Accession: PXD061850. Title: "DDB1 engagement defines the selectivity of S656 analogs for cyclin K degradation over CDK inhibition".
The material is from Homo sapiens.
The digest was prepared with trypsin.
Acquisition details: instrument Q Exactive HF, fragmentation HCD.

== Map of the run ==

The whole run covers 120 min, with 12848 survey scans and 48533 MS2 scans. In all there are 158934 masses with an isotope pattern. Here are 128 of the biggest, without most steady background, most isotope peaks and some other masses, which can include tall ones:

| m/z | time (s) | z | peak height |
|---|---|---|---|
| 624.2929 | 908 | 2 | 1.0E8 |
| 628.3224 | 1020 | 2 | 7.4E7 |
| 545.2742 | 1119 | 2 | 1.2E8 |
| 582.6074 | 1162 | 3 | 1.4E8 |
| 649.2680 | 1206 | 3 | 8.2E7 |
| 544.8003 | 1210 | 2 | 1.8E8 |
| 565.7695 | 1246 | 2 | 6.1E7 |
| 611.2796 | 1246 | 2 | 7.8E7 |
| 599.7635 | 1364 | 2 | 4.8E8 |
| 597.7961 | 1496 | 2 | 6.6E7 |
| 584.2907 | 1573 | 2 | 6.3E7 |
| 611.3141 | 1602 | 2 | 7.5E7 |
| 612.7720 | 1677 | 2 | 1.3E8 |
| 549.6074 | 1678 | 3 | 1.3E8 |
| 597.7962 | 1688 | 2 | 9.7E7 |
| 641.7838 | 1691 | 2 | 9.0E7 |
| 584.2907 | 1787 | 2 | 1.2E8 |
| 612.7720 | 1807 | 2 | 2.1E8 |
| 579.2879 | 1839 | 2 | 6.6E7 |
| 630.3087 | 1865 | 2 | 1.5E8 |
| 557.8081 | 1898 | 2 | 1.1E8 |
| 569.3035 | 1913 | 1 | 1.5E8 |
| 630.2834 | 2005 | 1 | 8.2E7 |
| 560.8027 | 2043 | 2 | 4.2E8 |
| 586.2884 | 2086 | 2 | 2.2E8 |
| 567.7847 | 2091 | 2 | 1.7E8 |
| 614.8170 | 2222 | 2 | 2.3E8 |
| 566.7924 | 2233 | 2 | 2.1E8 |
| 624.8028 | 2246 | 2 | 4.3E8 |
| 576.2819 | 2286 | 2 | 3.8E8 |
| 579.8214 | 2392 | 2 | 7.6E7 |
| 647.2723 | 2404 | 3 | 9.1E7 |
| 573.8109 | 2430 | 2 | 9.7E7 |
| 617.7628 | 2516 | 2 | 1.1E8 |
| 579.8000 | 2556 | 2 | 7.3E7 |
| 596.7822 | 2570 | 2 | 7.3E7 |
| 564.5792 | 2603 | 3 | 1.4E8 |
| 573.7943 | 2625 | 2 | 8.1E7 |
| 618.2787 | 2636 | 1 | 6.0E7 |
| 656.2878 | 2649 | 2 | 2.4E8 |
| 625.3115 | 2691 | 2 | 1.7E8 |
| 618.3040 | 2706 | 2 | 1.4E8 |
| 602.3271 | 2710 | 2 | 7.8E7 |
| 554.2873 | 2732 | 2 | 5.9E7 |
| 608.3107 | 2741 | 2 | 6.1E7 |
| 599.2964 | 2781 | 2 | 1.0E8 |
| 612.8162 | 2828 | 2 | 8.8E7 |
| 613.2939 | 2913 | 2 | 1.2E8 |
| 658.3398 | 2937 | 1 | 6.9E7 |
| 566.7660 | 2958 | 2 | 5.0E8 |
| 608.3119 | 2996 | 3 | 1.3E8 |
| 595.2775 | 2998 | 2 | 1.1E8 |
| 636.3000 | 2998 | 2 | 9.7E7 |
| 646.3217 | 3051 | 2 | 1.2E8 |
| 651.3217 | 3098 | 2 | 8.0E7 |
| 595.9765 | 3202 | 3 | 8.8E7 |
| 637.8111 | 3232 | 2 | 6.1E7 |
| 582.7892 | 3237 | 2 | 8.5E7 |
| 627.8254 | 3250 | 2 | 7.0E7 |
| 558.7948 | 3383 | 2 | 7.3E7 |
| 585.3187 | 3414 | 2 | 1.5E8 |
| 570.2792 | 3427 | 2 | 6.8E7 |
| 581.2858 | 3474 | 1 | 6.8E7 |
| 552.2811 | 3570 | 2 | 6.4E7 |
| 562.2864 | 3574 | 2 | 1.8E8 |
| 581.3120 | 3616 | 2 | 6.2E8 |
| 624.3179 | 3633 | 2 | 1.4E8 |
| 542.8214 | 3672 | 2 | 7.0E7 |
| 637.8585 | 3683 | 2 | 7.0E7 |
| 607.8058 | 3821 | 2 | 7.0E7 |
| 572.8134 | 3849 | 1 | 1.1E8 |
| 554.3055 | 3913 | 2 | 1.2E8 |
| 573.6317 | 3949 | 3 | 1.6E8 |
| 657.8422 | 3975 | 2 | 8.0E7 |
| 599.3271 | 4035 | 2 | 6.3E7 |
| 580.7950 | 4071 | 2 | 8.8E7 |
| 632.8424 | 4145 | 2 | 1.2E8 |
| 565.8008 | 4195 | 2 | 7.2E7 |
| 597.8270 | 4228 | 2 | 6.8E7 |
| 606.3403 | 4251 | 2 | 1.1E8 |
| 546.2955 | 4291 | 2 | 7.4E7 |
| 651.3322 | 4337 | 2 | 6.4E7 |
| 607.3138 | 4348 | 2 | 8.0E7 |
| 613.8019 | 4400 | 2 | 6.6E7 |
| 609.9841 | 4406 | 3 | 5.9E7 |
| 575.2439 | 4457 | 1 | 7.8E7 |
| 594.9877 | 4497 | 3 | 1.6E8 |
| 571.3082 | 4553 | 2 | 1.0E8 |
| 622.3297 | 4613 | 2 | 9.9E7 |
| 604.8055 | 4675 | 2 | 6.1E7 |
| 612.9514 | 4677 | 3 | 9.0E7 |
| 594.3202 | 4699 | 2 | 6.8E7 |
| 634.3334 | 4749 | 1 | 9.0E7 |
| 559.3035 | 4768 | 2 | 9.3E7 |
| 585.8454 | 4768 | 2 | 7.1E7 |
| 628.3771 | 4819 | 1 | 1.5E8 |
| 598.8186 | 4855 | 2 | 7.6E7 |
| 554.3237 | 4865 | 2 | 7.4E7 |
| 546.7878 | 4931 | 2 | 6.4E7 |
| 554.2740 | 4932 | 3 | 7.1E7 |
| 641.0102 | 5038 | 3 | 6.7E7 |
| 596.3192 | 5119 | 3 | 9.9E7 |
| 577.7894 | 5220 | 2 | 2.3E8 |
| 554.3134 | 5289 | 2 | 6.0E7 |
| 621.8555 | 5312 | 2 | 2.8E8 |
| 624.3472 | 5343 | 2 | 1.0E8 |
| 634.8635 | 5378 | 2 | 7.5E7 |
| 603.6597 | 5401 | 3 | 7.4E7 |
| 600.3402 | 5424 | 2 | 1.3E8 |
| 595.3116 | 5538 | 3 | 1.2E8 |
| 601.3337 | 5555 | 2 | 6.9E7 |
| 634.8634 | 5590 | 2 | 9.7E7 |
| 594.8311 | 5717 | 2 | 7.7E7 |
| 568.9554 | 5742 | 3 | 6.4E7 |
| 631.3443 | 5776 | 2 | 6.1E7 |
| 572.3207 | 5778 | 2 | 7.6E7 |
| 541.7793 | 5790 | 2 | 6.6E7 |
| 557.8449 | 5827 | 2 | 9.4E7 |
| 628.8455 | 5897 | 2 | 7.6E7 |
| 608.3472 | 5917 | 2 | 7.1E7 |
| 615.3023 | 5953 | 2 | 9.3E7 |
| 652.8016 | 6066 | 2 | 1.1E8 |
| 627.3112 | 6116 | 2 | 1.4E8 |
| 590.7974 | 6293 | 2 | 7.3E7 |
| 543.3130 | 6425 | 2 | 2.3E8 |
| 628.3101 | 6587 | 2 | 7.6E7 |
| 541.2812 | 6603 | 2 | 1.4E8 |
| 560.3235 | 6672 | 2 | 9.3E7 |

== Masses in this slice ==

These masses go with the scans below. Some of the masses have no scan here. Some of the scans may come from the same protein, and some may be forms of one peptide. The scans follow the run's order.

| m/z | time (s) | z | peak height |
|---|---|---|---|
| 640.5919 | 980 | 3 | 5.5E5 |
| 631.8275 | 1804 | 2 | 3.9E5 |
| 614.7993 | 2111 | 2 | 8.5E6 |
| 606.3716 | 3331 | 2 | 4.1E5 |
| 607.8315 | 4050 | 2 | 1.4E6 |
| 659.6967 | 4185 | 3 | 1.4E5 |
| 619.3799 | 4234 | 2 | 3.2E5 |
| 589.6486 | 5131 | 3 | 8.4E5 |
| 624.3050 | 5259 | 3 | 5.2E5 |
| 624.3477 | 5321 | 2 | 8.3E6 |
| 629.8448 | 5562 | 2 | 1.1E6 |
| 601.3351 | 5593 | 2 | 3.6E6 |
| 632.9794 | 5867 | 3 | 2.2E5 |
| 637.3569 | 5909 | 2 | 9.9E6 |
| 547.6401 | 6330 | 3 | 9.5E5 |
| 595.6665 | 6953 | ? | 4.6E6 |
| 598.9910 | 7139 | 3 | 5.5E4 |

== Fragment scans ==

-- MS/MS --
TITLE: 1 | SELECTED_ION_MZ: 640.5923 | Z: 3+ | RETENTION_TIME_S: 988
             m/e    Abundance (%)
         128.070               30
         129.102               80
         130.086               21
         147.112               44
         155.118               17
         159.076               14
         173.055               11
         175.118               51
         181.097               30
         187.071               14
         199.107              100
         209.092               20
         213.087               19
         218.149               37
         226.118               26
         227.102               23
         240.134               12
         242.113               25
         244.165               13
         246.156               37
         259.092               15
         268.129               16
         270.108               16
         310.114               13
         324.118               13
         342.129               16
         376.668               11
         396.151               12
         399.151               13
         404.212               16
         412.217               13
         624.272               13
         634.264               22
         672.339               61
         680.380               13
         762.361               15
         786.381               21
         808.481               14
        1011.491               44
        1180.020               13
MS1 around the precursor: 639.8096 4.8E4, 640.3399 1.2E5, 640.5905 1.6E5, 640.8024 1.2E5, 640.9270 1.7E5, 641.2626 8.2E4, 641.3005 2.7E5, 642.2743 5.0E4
Best candidate: (+26)-EADGEQDEEEKDDGEAK, strong
Protein: Cell division cycle and apoptosis regulator protein 1 (CCAR1, Q8IX12)
Identified fragments:
- 147.112: y1
- 218.149: y2
- 404.212: y4
- 634.264: y6
- 762.361: y7
- 227.102: b2
- 342.129: b3
- 399.151: b4
- 129.102: y1-H2O
- 130.086: y1-NH3
- 209.092: b2-H2O
- 324.118: b3-H2O
- 128.070: a1
- 199.107: a2

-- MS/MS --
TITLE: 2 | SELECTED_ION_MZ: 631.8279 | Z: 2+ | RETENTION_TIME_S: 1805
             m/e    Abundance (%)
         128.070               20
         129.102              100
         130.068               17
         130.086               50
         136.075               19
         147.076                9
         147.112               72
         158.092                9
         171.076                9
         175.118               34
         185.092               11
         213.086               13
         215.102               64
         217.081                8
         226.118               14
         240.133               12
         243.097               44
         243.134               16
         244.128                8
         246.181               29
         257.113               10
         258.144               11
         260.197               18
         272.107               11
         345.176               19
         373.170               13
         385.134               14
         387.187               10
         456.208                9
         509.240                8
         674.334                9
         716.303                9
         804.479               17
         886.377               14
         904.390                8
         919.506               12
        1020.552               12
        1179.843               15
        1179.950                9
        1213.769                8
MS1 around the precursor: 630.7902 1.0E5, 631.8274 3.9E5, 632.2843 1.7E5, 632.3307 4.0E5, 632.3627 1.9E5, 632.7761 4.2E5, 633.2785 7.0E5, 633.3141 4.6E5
Best candidate: (+26)-SETDKETSLVK, moderate
Protein: Centrosomal protein of 170 kDa (CEP170, Q5SW79), if the peptide is right
Identified fragments:
- 147.112: y1
- 246.181: y2
- 804.479: y7
- 919.506: y8
- 1020.552: y9
- 243.097: b2
- 716.303: b6
- 904.390: b8
- 509.240: b9 2+
- 129.102: y1-H2O
- 130.086: y1-NH3
- 886.377: b8-H2O
- 215.102: a2
- 217.081: internal TD
- 240.133: internal KE-H2O
- 244.128: internal DK
- 258.144: internal KE
- 345.176: internal TDK
- 373.170: internal DKE

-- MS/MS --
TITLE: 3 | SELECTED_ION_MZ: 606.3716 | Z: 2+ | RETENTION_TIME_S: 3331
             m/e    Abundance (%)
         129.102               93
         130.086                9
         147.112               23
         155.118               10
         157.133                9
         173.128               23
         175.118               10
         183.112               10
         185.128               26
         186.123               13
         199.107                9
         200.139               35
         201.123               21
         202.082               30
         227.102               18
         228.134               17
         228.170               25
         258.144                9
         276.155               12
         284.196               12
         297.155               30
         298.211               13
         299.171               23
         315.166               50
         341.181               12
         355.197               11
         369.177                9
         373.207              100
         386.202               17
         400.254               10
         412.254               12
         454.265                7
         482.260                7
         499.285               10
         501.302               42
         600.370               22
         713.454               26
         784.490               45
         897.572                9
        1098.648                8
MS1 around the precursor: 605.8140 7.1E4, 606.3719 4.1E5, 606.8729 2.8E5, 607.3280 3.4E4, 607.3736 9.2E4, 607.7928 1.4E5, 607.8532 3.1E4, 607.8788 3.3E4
Best candidate: LSNLALVKPEK, very strong
Protein: Programmed cell death protein 5 (PDCD5, O14737)
Identified fragments:
- 147.112: y1
- 276.155: y2
- 373.207: y3
- 501.302: y4
- 600.370: y5
- 713.454: y6
- 784.490: y7
- 897.572: y8
- 1098.648: y10
- 201.123: b2
- 315.166: b3
- 499.285: b5
- 129.102: y1-H2O
- 130.086: y1-NH3
- 258.144: y2-H2O
- 355.197: y3-H2O
- 183.112: b2-H2O
- 297.155: b3-H2O
- 482.260: b5-NH3
- 173.128: a2
- 157.133: internal LA-CO
- 185.128: internal LA
- 199.107: internal PE-CO
- 200.139: internal NL-CO
- 202.082: internal SN
- 227.102: internal PE
- 228.134: internal NL
- 228.170: internal VK
- 284.196: internal ALV
- 298.211: internal LAL
- 299.171: internal NLA
- 386.202: internal SNLA
- 412.254: internal NLAL
- 454.265: internal VKPE

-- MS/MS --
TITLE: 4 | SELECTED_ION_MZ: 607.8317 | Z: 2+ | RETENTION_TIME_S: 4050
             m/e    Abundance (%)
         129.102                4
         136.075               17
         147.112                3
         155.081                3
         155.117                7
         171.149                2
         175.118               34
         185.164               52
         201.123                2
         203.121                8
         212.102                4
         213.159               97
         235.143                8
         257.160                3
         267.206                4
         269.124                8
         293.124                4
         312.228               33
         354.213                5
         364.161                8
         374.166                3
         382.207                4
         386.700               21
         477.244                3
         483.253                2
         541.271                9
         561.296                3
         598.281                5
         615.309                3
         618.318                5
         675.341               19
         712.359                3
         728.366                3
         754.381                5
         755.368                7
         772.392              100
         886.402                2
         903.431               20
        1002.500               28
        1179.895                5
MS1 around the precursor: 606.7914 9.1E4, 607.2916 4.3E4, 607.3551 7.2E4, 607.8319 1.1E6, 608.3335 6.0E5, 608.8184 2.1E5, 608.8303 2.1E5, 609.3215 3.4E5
Best candidate: IVVMPGGGITDR, very strong
Protein: Copper homeostasis protein cutC homolog (CUTC, Q9NTM9)
Identified fragments:
- 175.118: y1
- 561.296: y5
- 618.318: y6
- 675.341: y7
- 772.392: y8
- 386.700: y8 2+
- 903.431: y9
- 1002.500: y10
- 213.159: b2
- 312.228: b3
- 374.166: y3-NH3
- 754.381: y8-H2O
- 755.368: y8-NH3
- 886.402: y9-NH3
- 185.164: a2
- 155.081: internal PG
- 212.102: internal PGG
- 269.124: internal PGGG
- 382.207: internal PGGGI
- 483.253: internal PGGGIT

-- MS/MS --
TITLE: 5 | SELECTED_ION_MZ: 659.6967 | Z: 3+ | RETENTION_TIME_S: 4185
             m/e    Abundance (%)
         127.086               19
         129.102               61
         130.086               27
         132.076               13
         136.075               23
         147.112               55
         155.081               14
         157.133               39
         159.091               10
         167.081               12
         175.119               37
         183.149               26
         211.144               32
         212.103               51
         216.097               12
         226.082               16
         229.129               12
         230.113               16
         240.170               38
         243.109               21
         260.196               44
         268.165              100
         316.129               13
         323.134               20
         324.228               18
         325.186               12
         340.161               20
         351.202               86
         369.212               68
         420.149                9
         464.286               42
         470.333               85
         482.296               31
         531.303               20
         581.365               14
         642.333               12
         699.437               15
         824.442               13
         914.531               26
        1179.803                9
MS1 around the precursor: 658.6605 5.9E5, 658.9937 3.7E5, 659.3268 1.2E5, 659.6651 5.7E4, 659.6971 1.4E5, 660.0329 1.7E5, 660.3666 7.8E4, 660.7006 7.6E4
Best candidate: (+26)-IQTLPNQNQSQTQPLLK, strong
Protein: Cell division cycle and apoptosis regulator protein 1 (CCAR1, Q8IX12)
Identified fragments:
- 147.112: y1
- 260.196: y2
- 470.333: y4
- 699.437: y6
- 914.531: y8
- 268.165: b2
- 369.212: b3
- 482.296: b4
- 129.102: y1-H2O
- 130.086: y1-NH3
- 581.365: y5-NH3
- 351.202: b3-H2O
- 464.286: b4-H2O
- 240.170: a2
- 183.149: internal LP-CO
- 211.144: internal LP
- 212.103: internal PN
- 216.097: internal QS
- 230.113: internal QT
- 243.109: internal NQ
- 324.228: internal PLL
- 325.186: internal LPN
- 340.161: internal PNQ

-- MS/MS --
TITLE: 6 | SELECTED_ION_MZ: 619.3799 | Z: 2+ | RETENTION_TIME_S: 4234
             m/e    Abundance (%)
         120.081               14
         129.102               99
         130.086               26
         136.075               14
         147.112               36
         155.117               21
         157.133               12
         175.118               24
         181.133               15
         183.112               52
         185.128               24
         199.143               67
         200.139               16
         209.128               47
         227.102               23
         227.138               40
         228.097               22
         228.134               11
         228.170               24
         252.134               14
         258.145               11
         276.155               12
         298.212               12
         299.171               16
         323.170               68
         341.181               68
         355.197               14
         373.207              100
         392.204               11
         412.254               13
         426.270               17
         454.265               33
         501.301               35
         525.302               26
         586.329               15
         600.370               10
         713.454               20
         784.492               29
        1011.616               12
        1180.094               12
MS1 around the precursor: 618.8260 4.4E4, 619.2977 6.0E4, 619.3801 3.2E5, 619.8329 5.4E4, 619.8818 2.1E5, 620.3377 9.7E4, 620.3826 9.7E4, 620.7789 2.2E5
Compared with scan 3, this peptide measures about 26.02 Da heavier. The peaks in common include that scan's y1, y2, y3, y4, y5, y6 and y7. Moved by the same mass: that scan's b2 to 227.138, b3 to 341.181, b5 to 525.302.
Best candidate: (+26)-LSNLALVKPEK, strong
Protein: Programmed cell death protein 5 (PDCD5, O14737)
Identified fragments:
- 147.112: y1
- 276.155: y2
- 373.207: y3
- 501.301: y4
- 600.370: y5
- 713.454: y6
- 784.492: y7
- 1011.616: y9
- 227.138: b2
- 341.181: b3
- 454.265: b4
- 525.302: b5
- 129.102: y1-H2O
- 130.086: y1-NH3
- 258.145: y2-H2O
- 355.197: y3-H2O
- 209.128: b2-H2O
- 323.170: b3-H2O
- 199.143: a2
- 426.270: a4
- 157.133: internal LA-CO
- 185.128: internal LA
- 200.139: internal NL-CO
- 227.102: internal PE
- 228.134: internal NL
- 228.170: internal VK
- 298.212: internal LAL
- 299.171: internal NLA
- 412.254: internal NLAL

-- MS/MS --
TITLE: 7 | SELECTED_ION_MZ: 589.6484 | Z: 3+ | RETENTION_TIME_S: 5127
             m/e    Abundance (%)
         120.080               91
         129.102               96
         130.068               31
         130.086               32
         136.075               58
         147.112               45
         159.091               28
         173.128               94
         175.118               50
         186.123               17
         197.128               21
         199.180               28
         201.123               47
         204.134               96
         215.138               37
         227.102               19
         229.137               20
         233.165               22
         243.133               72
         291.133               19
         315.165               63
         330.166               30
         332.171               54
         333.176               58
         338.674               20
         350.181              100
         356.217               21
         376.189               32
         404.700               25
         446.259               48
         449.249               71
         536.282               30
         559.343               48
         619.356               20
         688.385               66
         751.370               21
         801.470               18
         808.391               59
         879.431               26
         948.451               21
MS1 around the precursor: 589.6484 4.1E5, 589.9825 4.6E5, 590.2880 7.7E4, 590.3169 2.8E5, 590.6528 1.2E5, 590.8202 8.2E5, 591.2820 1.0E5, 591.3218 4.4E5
Best candidate: (+26)-VSHVSTGGGASLELLEGK, strong
Protein: Phosphoglycerate kinase 1 (PGK1, P00558) (or a close relative)
Identified fragments:
- 147.112: y1
- 204.134: y2
- 333.176: y3
- 446.259: y4
- 559.343: y5
- 688.385: y6
- 801.470: y7
- 350.181: b3
- 449.249: b4
- 536.282: b5
- 751.370: b8
- 376.189: b8 2+
- 808.391: b9
- 404.700: b9 2+
- 879.431: b10
- 129.102: y1-H2O
- 130.086: y1-NH3
- 186.123: y2-H2O
- 315.165: y3-H2O
- 332.171: b3-H2O
- 338.674: b7-H2O 2+
- 948.451: b11-H2O
- 173.128: internal SL-CO
- 201.123: internal SL
- 215.138: internal LE-CO
- 243.133: internal LE
- 330.166: internal SLE
- 356.217: internal LEL

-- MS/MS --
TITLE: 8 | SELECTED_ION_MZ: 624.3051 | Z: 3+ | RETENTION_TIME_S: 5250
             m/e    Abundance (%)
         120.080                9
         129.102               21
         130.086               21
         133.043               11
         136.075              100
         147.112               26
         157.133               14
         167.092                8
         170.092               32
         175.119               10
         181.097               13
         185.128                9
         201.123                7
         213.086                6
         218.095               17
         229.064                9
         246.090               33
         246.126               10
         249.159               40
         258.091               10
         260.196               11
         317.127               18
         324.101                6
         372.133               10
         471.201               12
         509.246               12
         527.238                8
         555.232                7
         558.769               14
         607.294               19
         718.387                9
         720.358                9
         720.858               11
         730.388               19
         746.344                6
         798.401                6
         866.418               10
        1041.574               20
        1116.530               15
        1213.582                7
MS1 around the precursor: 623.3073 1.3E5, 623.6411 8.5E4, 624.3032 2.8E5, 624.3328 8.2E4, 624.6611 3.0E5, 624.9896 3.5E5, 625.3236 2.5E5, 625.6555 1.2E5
Best candidate: NMAILDPPDADHLYSAK, strong
Protein: Cell division cycle and apoptosis regulator protein 1 (CCAR1, Q8IX12)
Identified fragments:
- 147.112: y1
- 718.387: y6
- 1116.530: y10
- 558.769: y10 2+
- 1213.582: y11
- 607.294: y11 2+
- 246.090: b2
- 317.127: b3
- 129.102: y1-H2O
- 130.086: y1-NH3
- 201.123: y2-NH3
- 229.064: b2-NH3
- 218.095: a2
- 157.133: internal AI-CO
- 185.128: internal AI
- 213.086: internal DP
- 136.075: Imm-Y

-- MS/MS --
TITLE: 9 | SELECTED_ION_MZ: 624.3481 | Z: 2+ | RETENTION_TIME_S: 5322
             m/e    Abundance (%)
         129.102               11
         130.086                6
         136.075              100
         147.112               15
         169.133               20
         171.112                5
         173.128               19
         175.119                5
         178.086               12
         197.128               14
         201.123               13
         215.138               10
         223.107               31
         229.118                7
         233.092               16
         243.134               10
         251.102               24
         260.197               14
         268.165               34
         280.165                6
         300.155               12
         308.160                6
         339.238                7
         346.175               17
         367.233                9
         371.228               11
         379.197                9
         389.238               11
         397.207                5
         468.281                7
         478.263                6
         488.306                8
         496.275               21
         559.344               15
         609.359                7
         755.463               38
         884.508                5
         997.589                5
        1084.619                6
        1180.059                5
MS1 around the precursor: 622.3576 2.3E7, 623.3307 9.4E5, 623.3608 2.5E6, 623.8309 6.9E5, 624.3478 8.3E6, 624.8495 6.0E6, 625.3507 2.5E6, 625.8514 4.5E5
Best candidate: YSLEPVAVELK, very strong
Protein: Phosphoglycerate kinase 1 (PGK1, P00558)
Identified fragments:
- 147.112: y1
- 260.197: y2
- 389.238: y3
- 488.306: y4
- 559.344: y5
- 755.463: y7
- 884.508: y8
- 997.589: y9
- 1084.619: y10
- 251.102: b2
- 129.102: y1-H2O
- 130.086: y1-NH3
- 371.228: y3-H2O
- 233.092: b2-H2O
- 346.175: b3-H2O
- 223.107: a2
- 169.133: internal PV-CO
- 171.112: internal VA
- 173.128: internal SL-CO
- 197.128: internal PV
- 201.123: internal SL
- 215.138: internal LE-CO
- 229.118: internal VE
- 243.134: internal LE
- 268.165: internal PVA
- 300.155: internal AVE
- 367.233: internal PVAV
- 397.207: internal EPVA
- 496.275: internal PVAVE
- 609.359: internal PVAVEL
- 136.075: Imm-Y

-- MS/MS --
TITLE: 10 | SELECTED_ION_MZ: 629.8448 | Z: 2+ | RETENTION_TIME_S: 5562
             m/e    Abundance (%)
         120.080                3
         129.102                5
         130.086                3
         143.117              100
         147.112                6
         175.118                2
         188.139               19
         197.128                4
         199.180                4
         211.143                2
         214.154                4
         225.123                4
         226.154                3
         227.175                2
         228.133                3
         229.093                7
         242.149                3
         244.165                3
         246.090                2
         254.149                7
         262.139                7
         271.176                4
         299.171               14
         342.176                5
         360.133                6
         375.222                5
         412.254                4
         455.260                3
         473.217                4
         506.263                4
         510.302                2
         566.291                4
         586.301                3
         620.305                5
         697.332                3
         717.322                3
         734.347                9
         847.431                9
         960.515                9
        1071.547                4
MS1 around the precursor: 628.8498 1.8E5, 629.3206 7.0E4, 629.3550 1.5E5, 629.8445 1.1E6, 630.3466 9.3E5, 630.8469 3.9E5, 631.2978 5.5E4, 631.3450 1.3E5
Best candidate: (cam)-IQLINNMLDK, moderate
Protein: Phosphoglycerate kinase 1 (PGK1, P00558), if the peptide is right
Identified fragments:
- 147.112: y1
- 262.139: y2
- 375.222: y3
- 506.263: y4
- 620.305: y5
- 734.347: y6
- 847.431: y7
- 960.515: y8
- 299.171: b2
- 412.254: b3
- 129.102: y1-H2O
- 130.086: y1-NH3
- 717.322: y6-NH3
- 1071.547: y9-NH3
- 143.117: a1
- 271.176: a2
- 199.180: internal LI-CO
- 214.154: internal QL-CO
- 227.175: internal LI
- 228.133: internal IN
- 229.093: internal NN
- 242.149: internal QL
- 246.090: internal NM
- 342.176: internal INN
- 360.133: internal NNM
- 455.260: internal LINN
- 473.217: internal INNM

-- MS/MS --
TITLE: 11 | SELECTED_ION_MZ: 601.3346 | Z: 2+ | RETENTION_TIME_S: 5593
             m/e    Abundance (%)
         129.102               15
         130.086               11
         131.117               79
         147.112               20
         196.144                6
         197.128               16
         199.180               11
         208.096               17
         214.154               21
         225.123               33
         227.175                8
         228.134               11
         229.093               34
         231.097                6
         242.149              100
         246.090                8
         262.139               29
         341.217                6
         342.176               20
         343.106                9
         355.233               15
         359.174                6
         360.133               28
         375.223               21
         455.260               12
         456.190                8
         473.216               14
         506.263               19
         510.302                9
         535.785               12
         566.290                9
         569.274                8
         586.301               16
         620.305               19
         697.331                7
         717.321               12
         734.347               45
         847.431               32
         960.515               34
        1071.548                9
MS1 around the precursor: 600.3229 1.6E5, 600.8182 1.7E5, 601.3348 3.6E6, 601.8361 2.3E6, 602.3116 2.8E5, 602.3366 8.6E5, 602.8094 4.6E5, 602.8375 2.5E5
Best candidate: IQLINNMLDK, very strong
Protein: Phosphoglycerate kinase 1 (PGK1, P00558)
Identified fragments:
- 147.112: y1
- 262.139: y2
- 375.223: y3
- 506.263: y4
- 620.305: y5
- 734.347: y6
- 847.431: y7
- 960.515: y8
- 242.149: b2
- 355.233: b3
- 129.102: y1-H2O
- 130.086: y1-NH3
- 717.321: y6-NH3
- 1071.548: y9-NH3
- 535.785: y9-H2O 2+
- 225.123: b2-NH3
- 214.154: a2
- 199.180: internal LI-CO
- 227.175: internal LI
- 228.134: internal IN
- 229.093: internal NN
- 246.090: internal NM
- 341.217: internal LIN
- 342.176: internal INN
- 359.174: internal NML
- 360.133: internal NNM
- 455.260: internal LINN
- 473.216: internal INNM

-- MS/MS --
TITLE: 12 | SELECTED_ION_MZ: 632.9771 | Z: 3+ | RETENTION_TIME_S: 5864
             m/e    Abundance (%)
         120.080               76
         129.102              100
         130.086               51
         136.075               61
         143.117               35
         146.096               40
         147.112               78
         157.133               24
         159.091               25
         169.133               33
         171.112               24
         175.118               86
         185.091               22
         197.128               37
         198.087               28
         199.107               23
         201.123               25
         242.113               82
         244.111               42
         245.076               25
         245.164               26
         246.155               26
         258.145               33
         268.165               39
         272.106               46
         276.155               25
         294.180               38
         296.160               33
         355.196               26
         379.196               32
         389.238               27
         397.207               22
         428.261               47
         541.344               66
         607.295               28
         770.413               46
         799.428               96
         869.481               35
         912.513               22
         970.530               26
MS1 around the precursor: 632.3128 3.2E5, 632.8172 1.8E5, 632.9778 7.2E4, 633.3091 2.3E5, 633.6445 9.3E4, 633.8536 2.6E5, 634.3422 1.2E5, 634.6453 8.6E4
Best candidate: (+26)-NMAILDPPDADHLYSAK, very weak
Protein: Cell division cycle and apoptosis regulator protein 1 (CCAR1, Q8IX12), if the peptide is right
Identified fragments:
- 147.112: y1
- 607.295: y11 2+
- 272.106: b2
- 129.102: y1-H2O
- 130.086: y1-NH3
- 201.123: y2-NH3
- 244.111: a2
- 136.075: Imm-Y

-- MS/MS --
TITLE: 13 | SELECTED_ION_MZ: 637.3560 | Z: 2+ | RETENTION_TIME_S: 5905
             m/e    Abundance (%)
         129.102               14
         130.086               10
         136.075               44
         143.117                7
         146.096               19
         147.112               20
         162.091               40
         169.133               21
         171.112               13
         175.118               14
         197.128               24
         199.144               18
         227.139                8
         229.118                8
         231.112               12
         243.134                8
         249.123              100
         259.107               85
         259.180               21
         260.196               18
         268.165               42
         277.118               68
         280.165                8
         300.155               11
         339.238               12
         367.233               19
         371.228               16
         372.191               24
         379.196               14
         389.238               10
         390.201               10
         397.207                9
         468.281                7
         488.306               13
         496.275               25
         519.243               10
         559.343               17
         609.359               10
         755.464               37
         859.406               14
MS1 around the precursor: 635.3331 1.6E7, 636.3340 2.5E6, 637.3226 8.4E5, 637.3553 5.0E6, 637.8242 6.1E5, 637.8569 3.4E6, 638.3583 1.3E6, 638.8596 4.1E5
Against scan 9, the neutral mass is about 26.02 Da heavier. Recurring here: that scan's y1, y2, y3, y4, y5 and y7. Moved by the same mass: scan 9's b2 to 277.118.
Best candidate: (+26)-YSLEPVAVELK, strong
Protein: Phosphoglycerate kinase 1 (PGK1, P00558)
Identified fragments:
- 147.112: y1
- 260.196: y2
- 389.238: y3
- 488.306: y4
- 559.343: y5
- 755.464: y7
- 277.118: b2
- 390.201: b3
- 519.243: b4
- 129.102: y1-H2O
- 130.086: y1-NH3
- 371.228: y3-H2O
- 259.107: b2-H2O
- 372.191: b3-H2O
- 162.091: a1
- 249.123: a2
- 143.117: internal VA-CO
- 169.133: internal PV-CO
- 171.112: internal VA
- 197.128: internal PV
- 229.118: internal VE
- 243.134: internal LE
- 268.165: internal PVA
- 300.155: internal AVE
- 367.233: internal PVAV
- 397.207: internal EPVA
- 496.275: internal PVAVE
- 609.359: internal PVAVEL
- 136.075: Imm-Y

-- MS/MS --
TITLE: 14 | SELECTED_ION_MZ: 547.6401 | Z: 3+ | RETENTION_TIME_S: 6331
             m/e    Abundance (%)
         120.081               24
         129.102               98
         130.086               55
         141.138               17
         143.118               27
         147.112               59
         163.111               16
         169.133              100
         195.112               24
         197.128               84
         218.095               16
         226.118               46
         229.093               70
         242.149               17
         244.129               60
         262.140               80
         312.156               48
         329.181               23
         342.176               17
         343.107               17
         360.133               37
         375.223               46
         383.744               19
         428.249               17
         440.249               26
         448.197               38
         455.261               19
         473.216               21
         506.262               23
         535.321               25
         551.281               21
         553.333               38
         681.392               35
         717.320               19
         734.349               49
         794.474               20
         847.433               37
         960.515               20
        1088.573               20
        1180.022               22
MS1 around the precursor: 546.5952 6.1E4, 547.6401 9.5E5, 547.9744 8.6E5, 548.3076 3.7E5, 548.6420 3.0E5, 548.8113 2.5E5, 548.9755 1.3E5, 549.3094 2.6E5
Against scan 11, the neutral mass is about 439.24 Da heavier. The peaks in common include that scan's y1, y2, y3, y4, y6, y7 and y8. Shifted by that mass: that scan's b2 to 681.392 (b6 here), b3 to 794.474 (b7 here).
Best candidate: (+26)-VADKIQLINNMLDK, strong
Protein: Phosphoglycerate kinase 1 (PGK1, P00558)
Identified fragments:
- 147.112: y1
- 262.140: y2
- 375.223: y3
- 506.262: y4
- 734.349: y6
- 847.433: y7
- 960.515: y8
- 1088.573: y9
- 197.128: b2
- 312.156: b3
- 440.249: b4
- 553.333: b5
- 681.392: b6
- 794.474: b7
- 129.102: y1-H2O
- 130.086: y1-NH3
- 244.129: y2-H2O
- 717.320: y6-NH3
- 535.321: b5-H2O
- 169.133: a2
- 229.093: internal NN
- 242.149: internal IQ
- 342.176: internal INN
- 360.133: internal NNM
- 428.249: internal ADKI
- 455.261: internal LINN
- 473.216: internal INNM

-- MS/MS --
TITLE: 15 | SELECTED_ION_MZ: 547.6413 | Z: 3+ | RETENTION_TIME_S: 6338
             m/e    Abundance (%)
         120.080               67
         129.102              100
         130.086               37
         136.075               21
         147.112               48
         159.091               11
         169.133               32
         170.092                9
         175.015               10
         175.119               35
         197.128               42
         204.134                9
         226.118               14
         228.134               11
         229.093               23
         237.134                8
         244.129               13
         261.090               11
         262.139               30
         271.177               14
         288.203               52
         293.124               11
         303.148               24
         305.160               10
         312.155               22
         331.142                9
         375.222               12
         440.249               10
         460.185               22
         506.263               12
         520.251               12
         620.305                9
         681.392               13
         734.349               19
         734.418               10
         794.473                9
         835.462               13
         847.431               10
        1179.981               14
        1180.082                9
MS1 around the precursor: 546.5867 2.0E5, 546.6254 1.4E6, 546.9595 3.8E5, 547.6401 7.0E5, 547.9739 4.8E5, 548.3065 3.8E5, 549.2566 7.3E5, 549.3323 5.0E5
The same precursor as scan 14 and at about the same time. Shared peaks include scan 14's b6, b7, y1, y2, y3, y4, y6 and y7.
Best candidate: (+26)-VADKIQLINNMLDK, strong
Protein: Phosphoglycerate kinase 1 (PGK1, P00558)
Identified fragments:
- 147.112: y1
- 262.139: y2
- 375.222: y3
- 506.263: y4
- 620.305: y5
- 734.349: y6
- 847.431: y7
- 197.128: b2
- 312.155: b3
- 440.249: b4
- 681.392: b6
- 794.473: b7
- 129.102: y1-H2O
- 130.086: y1-NH3
- 244.129: y2-H2O
- 169.133: a2

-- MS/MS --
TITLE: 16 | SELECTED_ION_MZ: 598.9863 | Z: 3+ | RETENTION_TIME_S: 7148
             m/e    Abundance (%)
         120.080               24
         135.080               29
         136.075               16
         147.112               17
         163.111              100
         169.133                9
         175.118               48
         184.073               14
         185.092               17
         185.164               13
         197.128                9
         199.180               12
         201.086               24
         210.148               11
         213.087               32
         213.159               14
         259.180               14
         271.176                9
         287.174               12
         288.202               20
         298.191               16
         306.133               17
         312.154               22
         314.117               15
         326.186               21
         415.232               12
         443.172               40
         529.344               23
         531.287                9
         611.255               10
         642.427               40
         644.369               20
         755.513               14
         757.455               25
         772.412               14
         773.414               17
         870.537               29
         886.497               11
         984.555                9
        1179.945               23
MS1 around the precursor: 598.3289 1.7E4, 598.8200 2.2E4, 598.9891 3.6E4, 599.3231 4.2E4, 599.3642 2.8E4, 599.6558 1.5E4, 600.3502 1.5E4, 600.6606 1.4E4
Best candidate: (+26)-AC(cam)ANPAAGSVILLENLR, strong
Protein: Phosphoglycerate kinase 1 (PGK1, P00558)
Identified fragments:
- 175.118: y1
- 288.202: y2
- 531.287: y4
- 644.369: y5
- 757.455: y6
- 870.537: y7
- 443.172: b4
- 611.255: b6
- 271.176: y2-NH3

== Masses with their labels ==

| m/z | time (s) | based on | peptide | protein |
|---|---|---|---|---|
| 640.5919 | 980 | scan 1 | (+26)-EADGEQDEEEKDDGEAK | CCAR1 |
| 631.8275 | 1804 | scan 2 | (+26)-SETDKETSLVK (uncertain) | CEP170, if the peptide is right |
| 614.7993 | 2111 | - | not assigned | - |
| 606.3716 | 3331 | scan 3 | LSNLALVKPEK | PDCD5 |
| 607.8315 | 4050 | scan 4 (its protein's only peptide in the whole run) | IVVMPGGGITDR | CUTC (rests on one peptide) |
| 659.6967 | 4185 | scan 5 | (+26)-IQTLPNQNQSQTQPLLK | CCAR1 |
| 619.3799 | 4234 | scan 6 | (+26)-LSNLALVKPEK | PDCD5 |
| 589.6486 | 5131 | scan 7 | (+26)-VSHVSTGGGASLELLEGK | PGK1 (or a close relative) |
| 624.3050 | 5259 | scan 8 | NMAILDPPDADHLYSAK | CCAR1 |
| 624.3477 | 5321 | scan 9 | YSLEPVAVELK | PGK1 |
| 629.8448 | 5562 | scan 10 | (cam)-IQLINNMLDK (uncertain) | PGK1, if the peptide is right |
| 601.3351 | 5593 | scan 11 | IQLINNMLDK | PGK1 |
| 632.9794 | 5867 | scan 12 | (+26)-NMAILDPPDADHLYSAK (only a guess) | CCAR1, if the peptide is right |
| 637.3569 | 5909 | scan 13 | (+26)-YSLEPVAVELK | PGK1 |
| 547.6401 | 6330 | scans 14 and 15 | (+26)-VADKIQLINNMLDK | PGK1 |
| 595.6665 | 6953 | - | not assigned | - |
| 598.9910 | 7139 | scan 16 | (+26)-AC(cam)ANPAAGSVILLENLR | PGK1 |

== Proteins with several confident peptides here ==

- Scans 1, 5 and 8: 3 peptides of Cell division cycle and apoptosis regulator protein 1 (CCAR1, Q8IX12). These scans cover residues 205-221, 432-448 and 607-623 of its 1150 residues. Scan 12 may belong here too.
- Scans 7, 9, 11, 13, 14, 15 and 16: 5 peptides of Phosphoglycerate kinase 1 (PGK1, P00558). These scans cover residues 76-86, 107-123, 217-230 and 389-406 of its 417 residues. 1 of the peptides could also come from a close relative. Scan 10 may belong here too.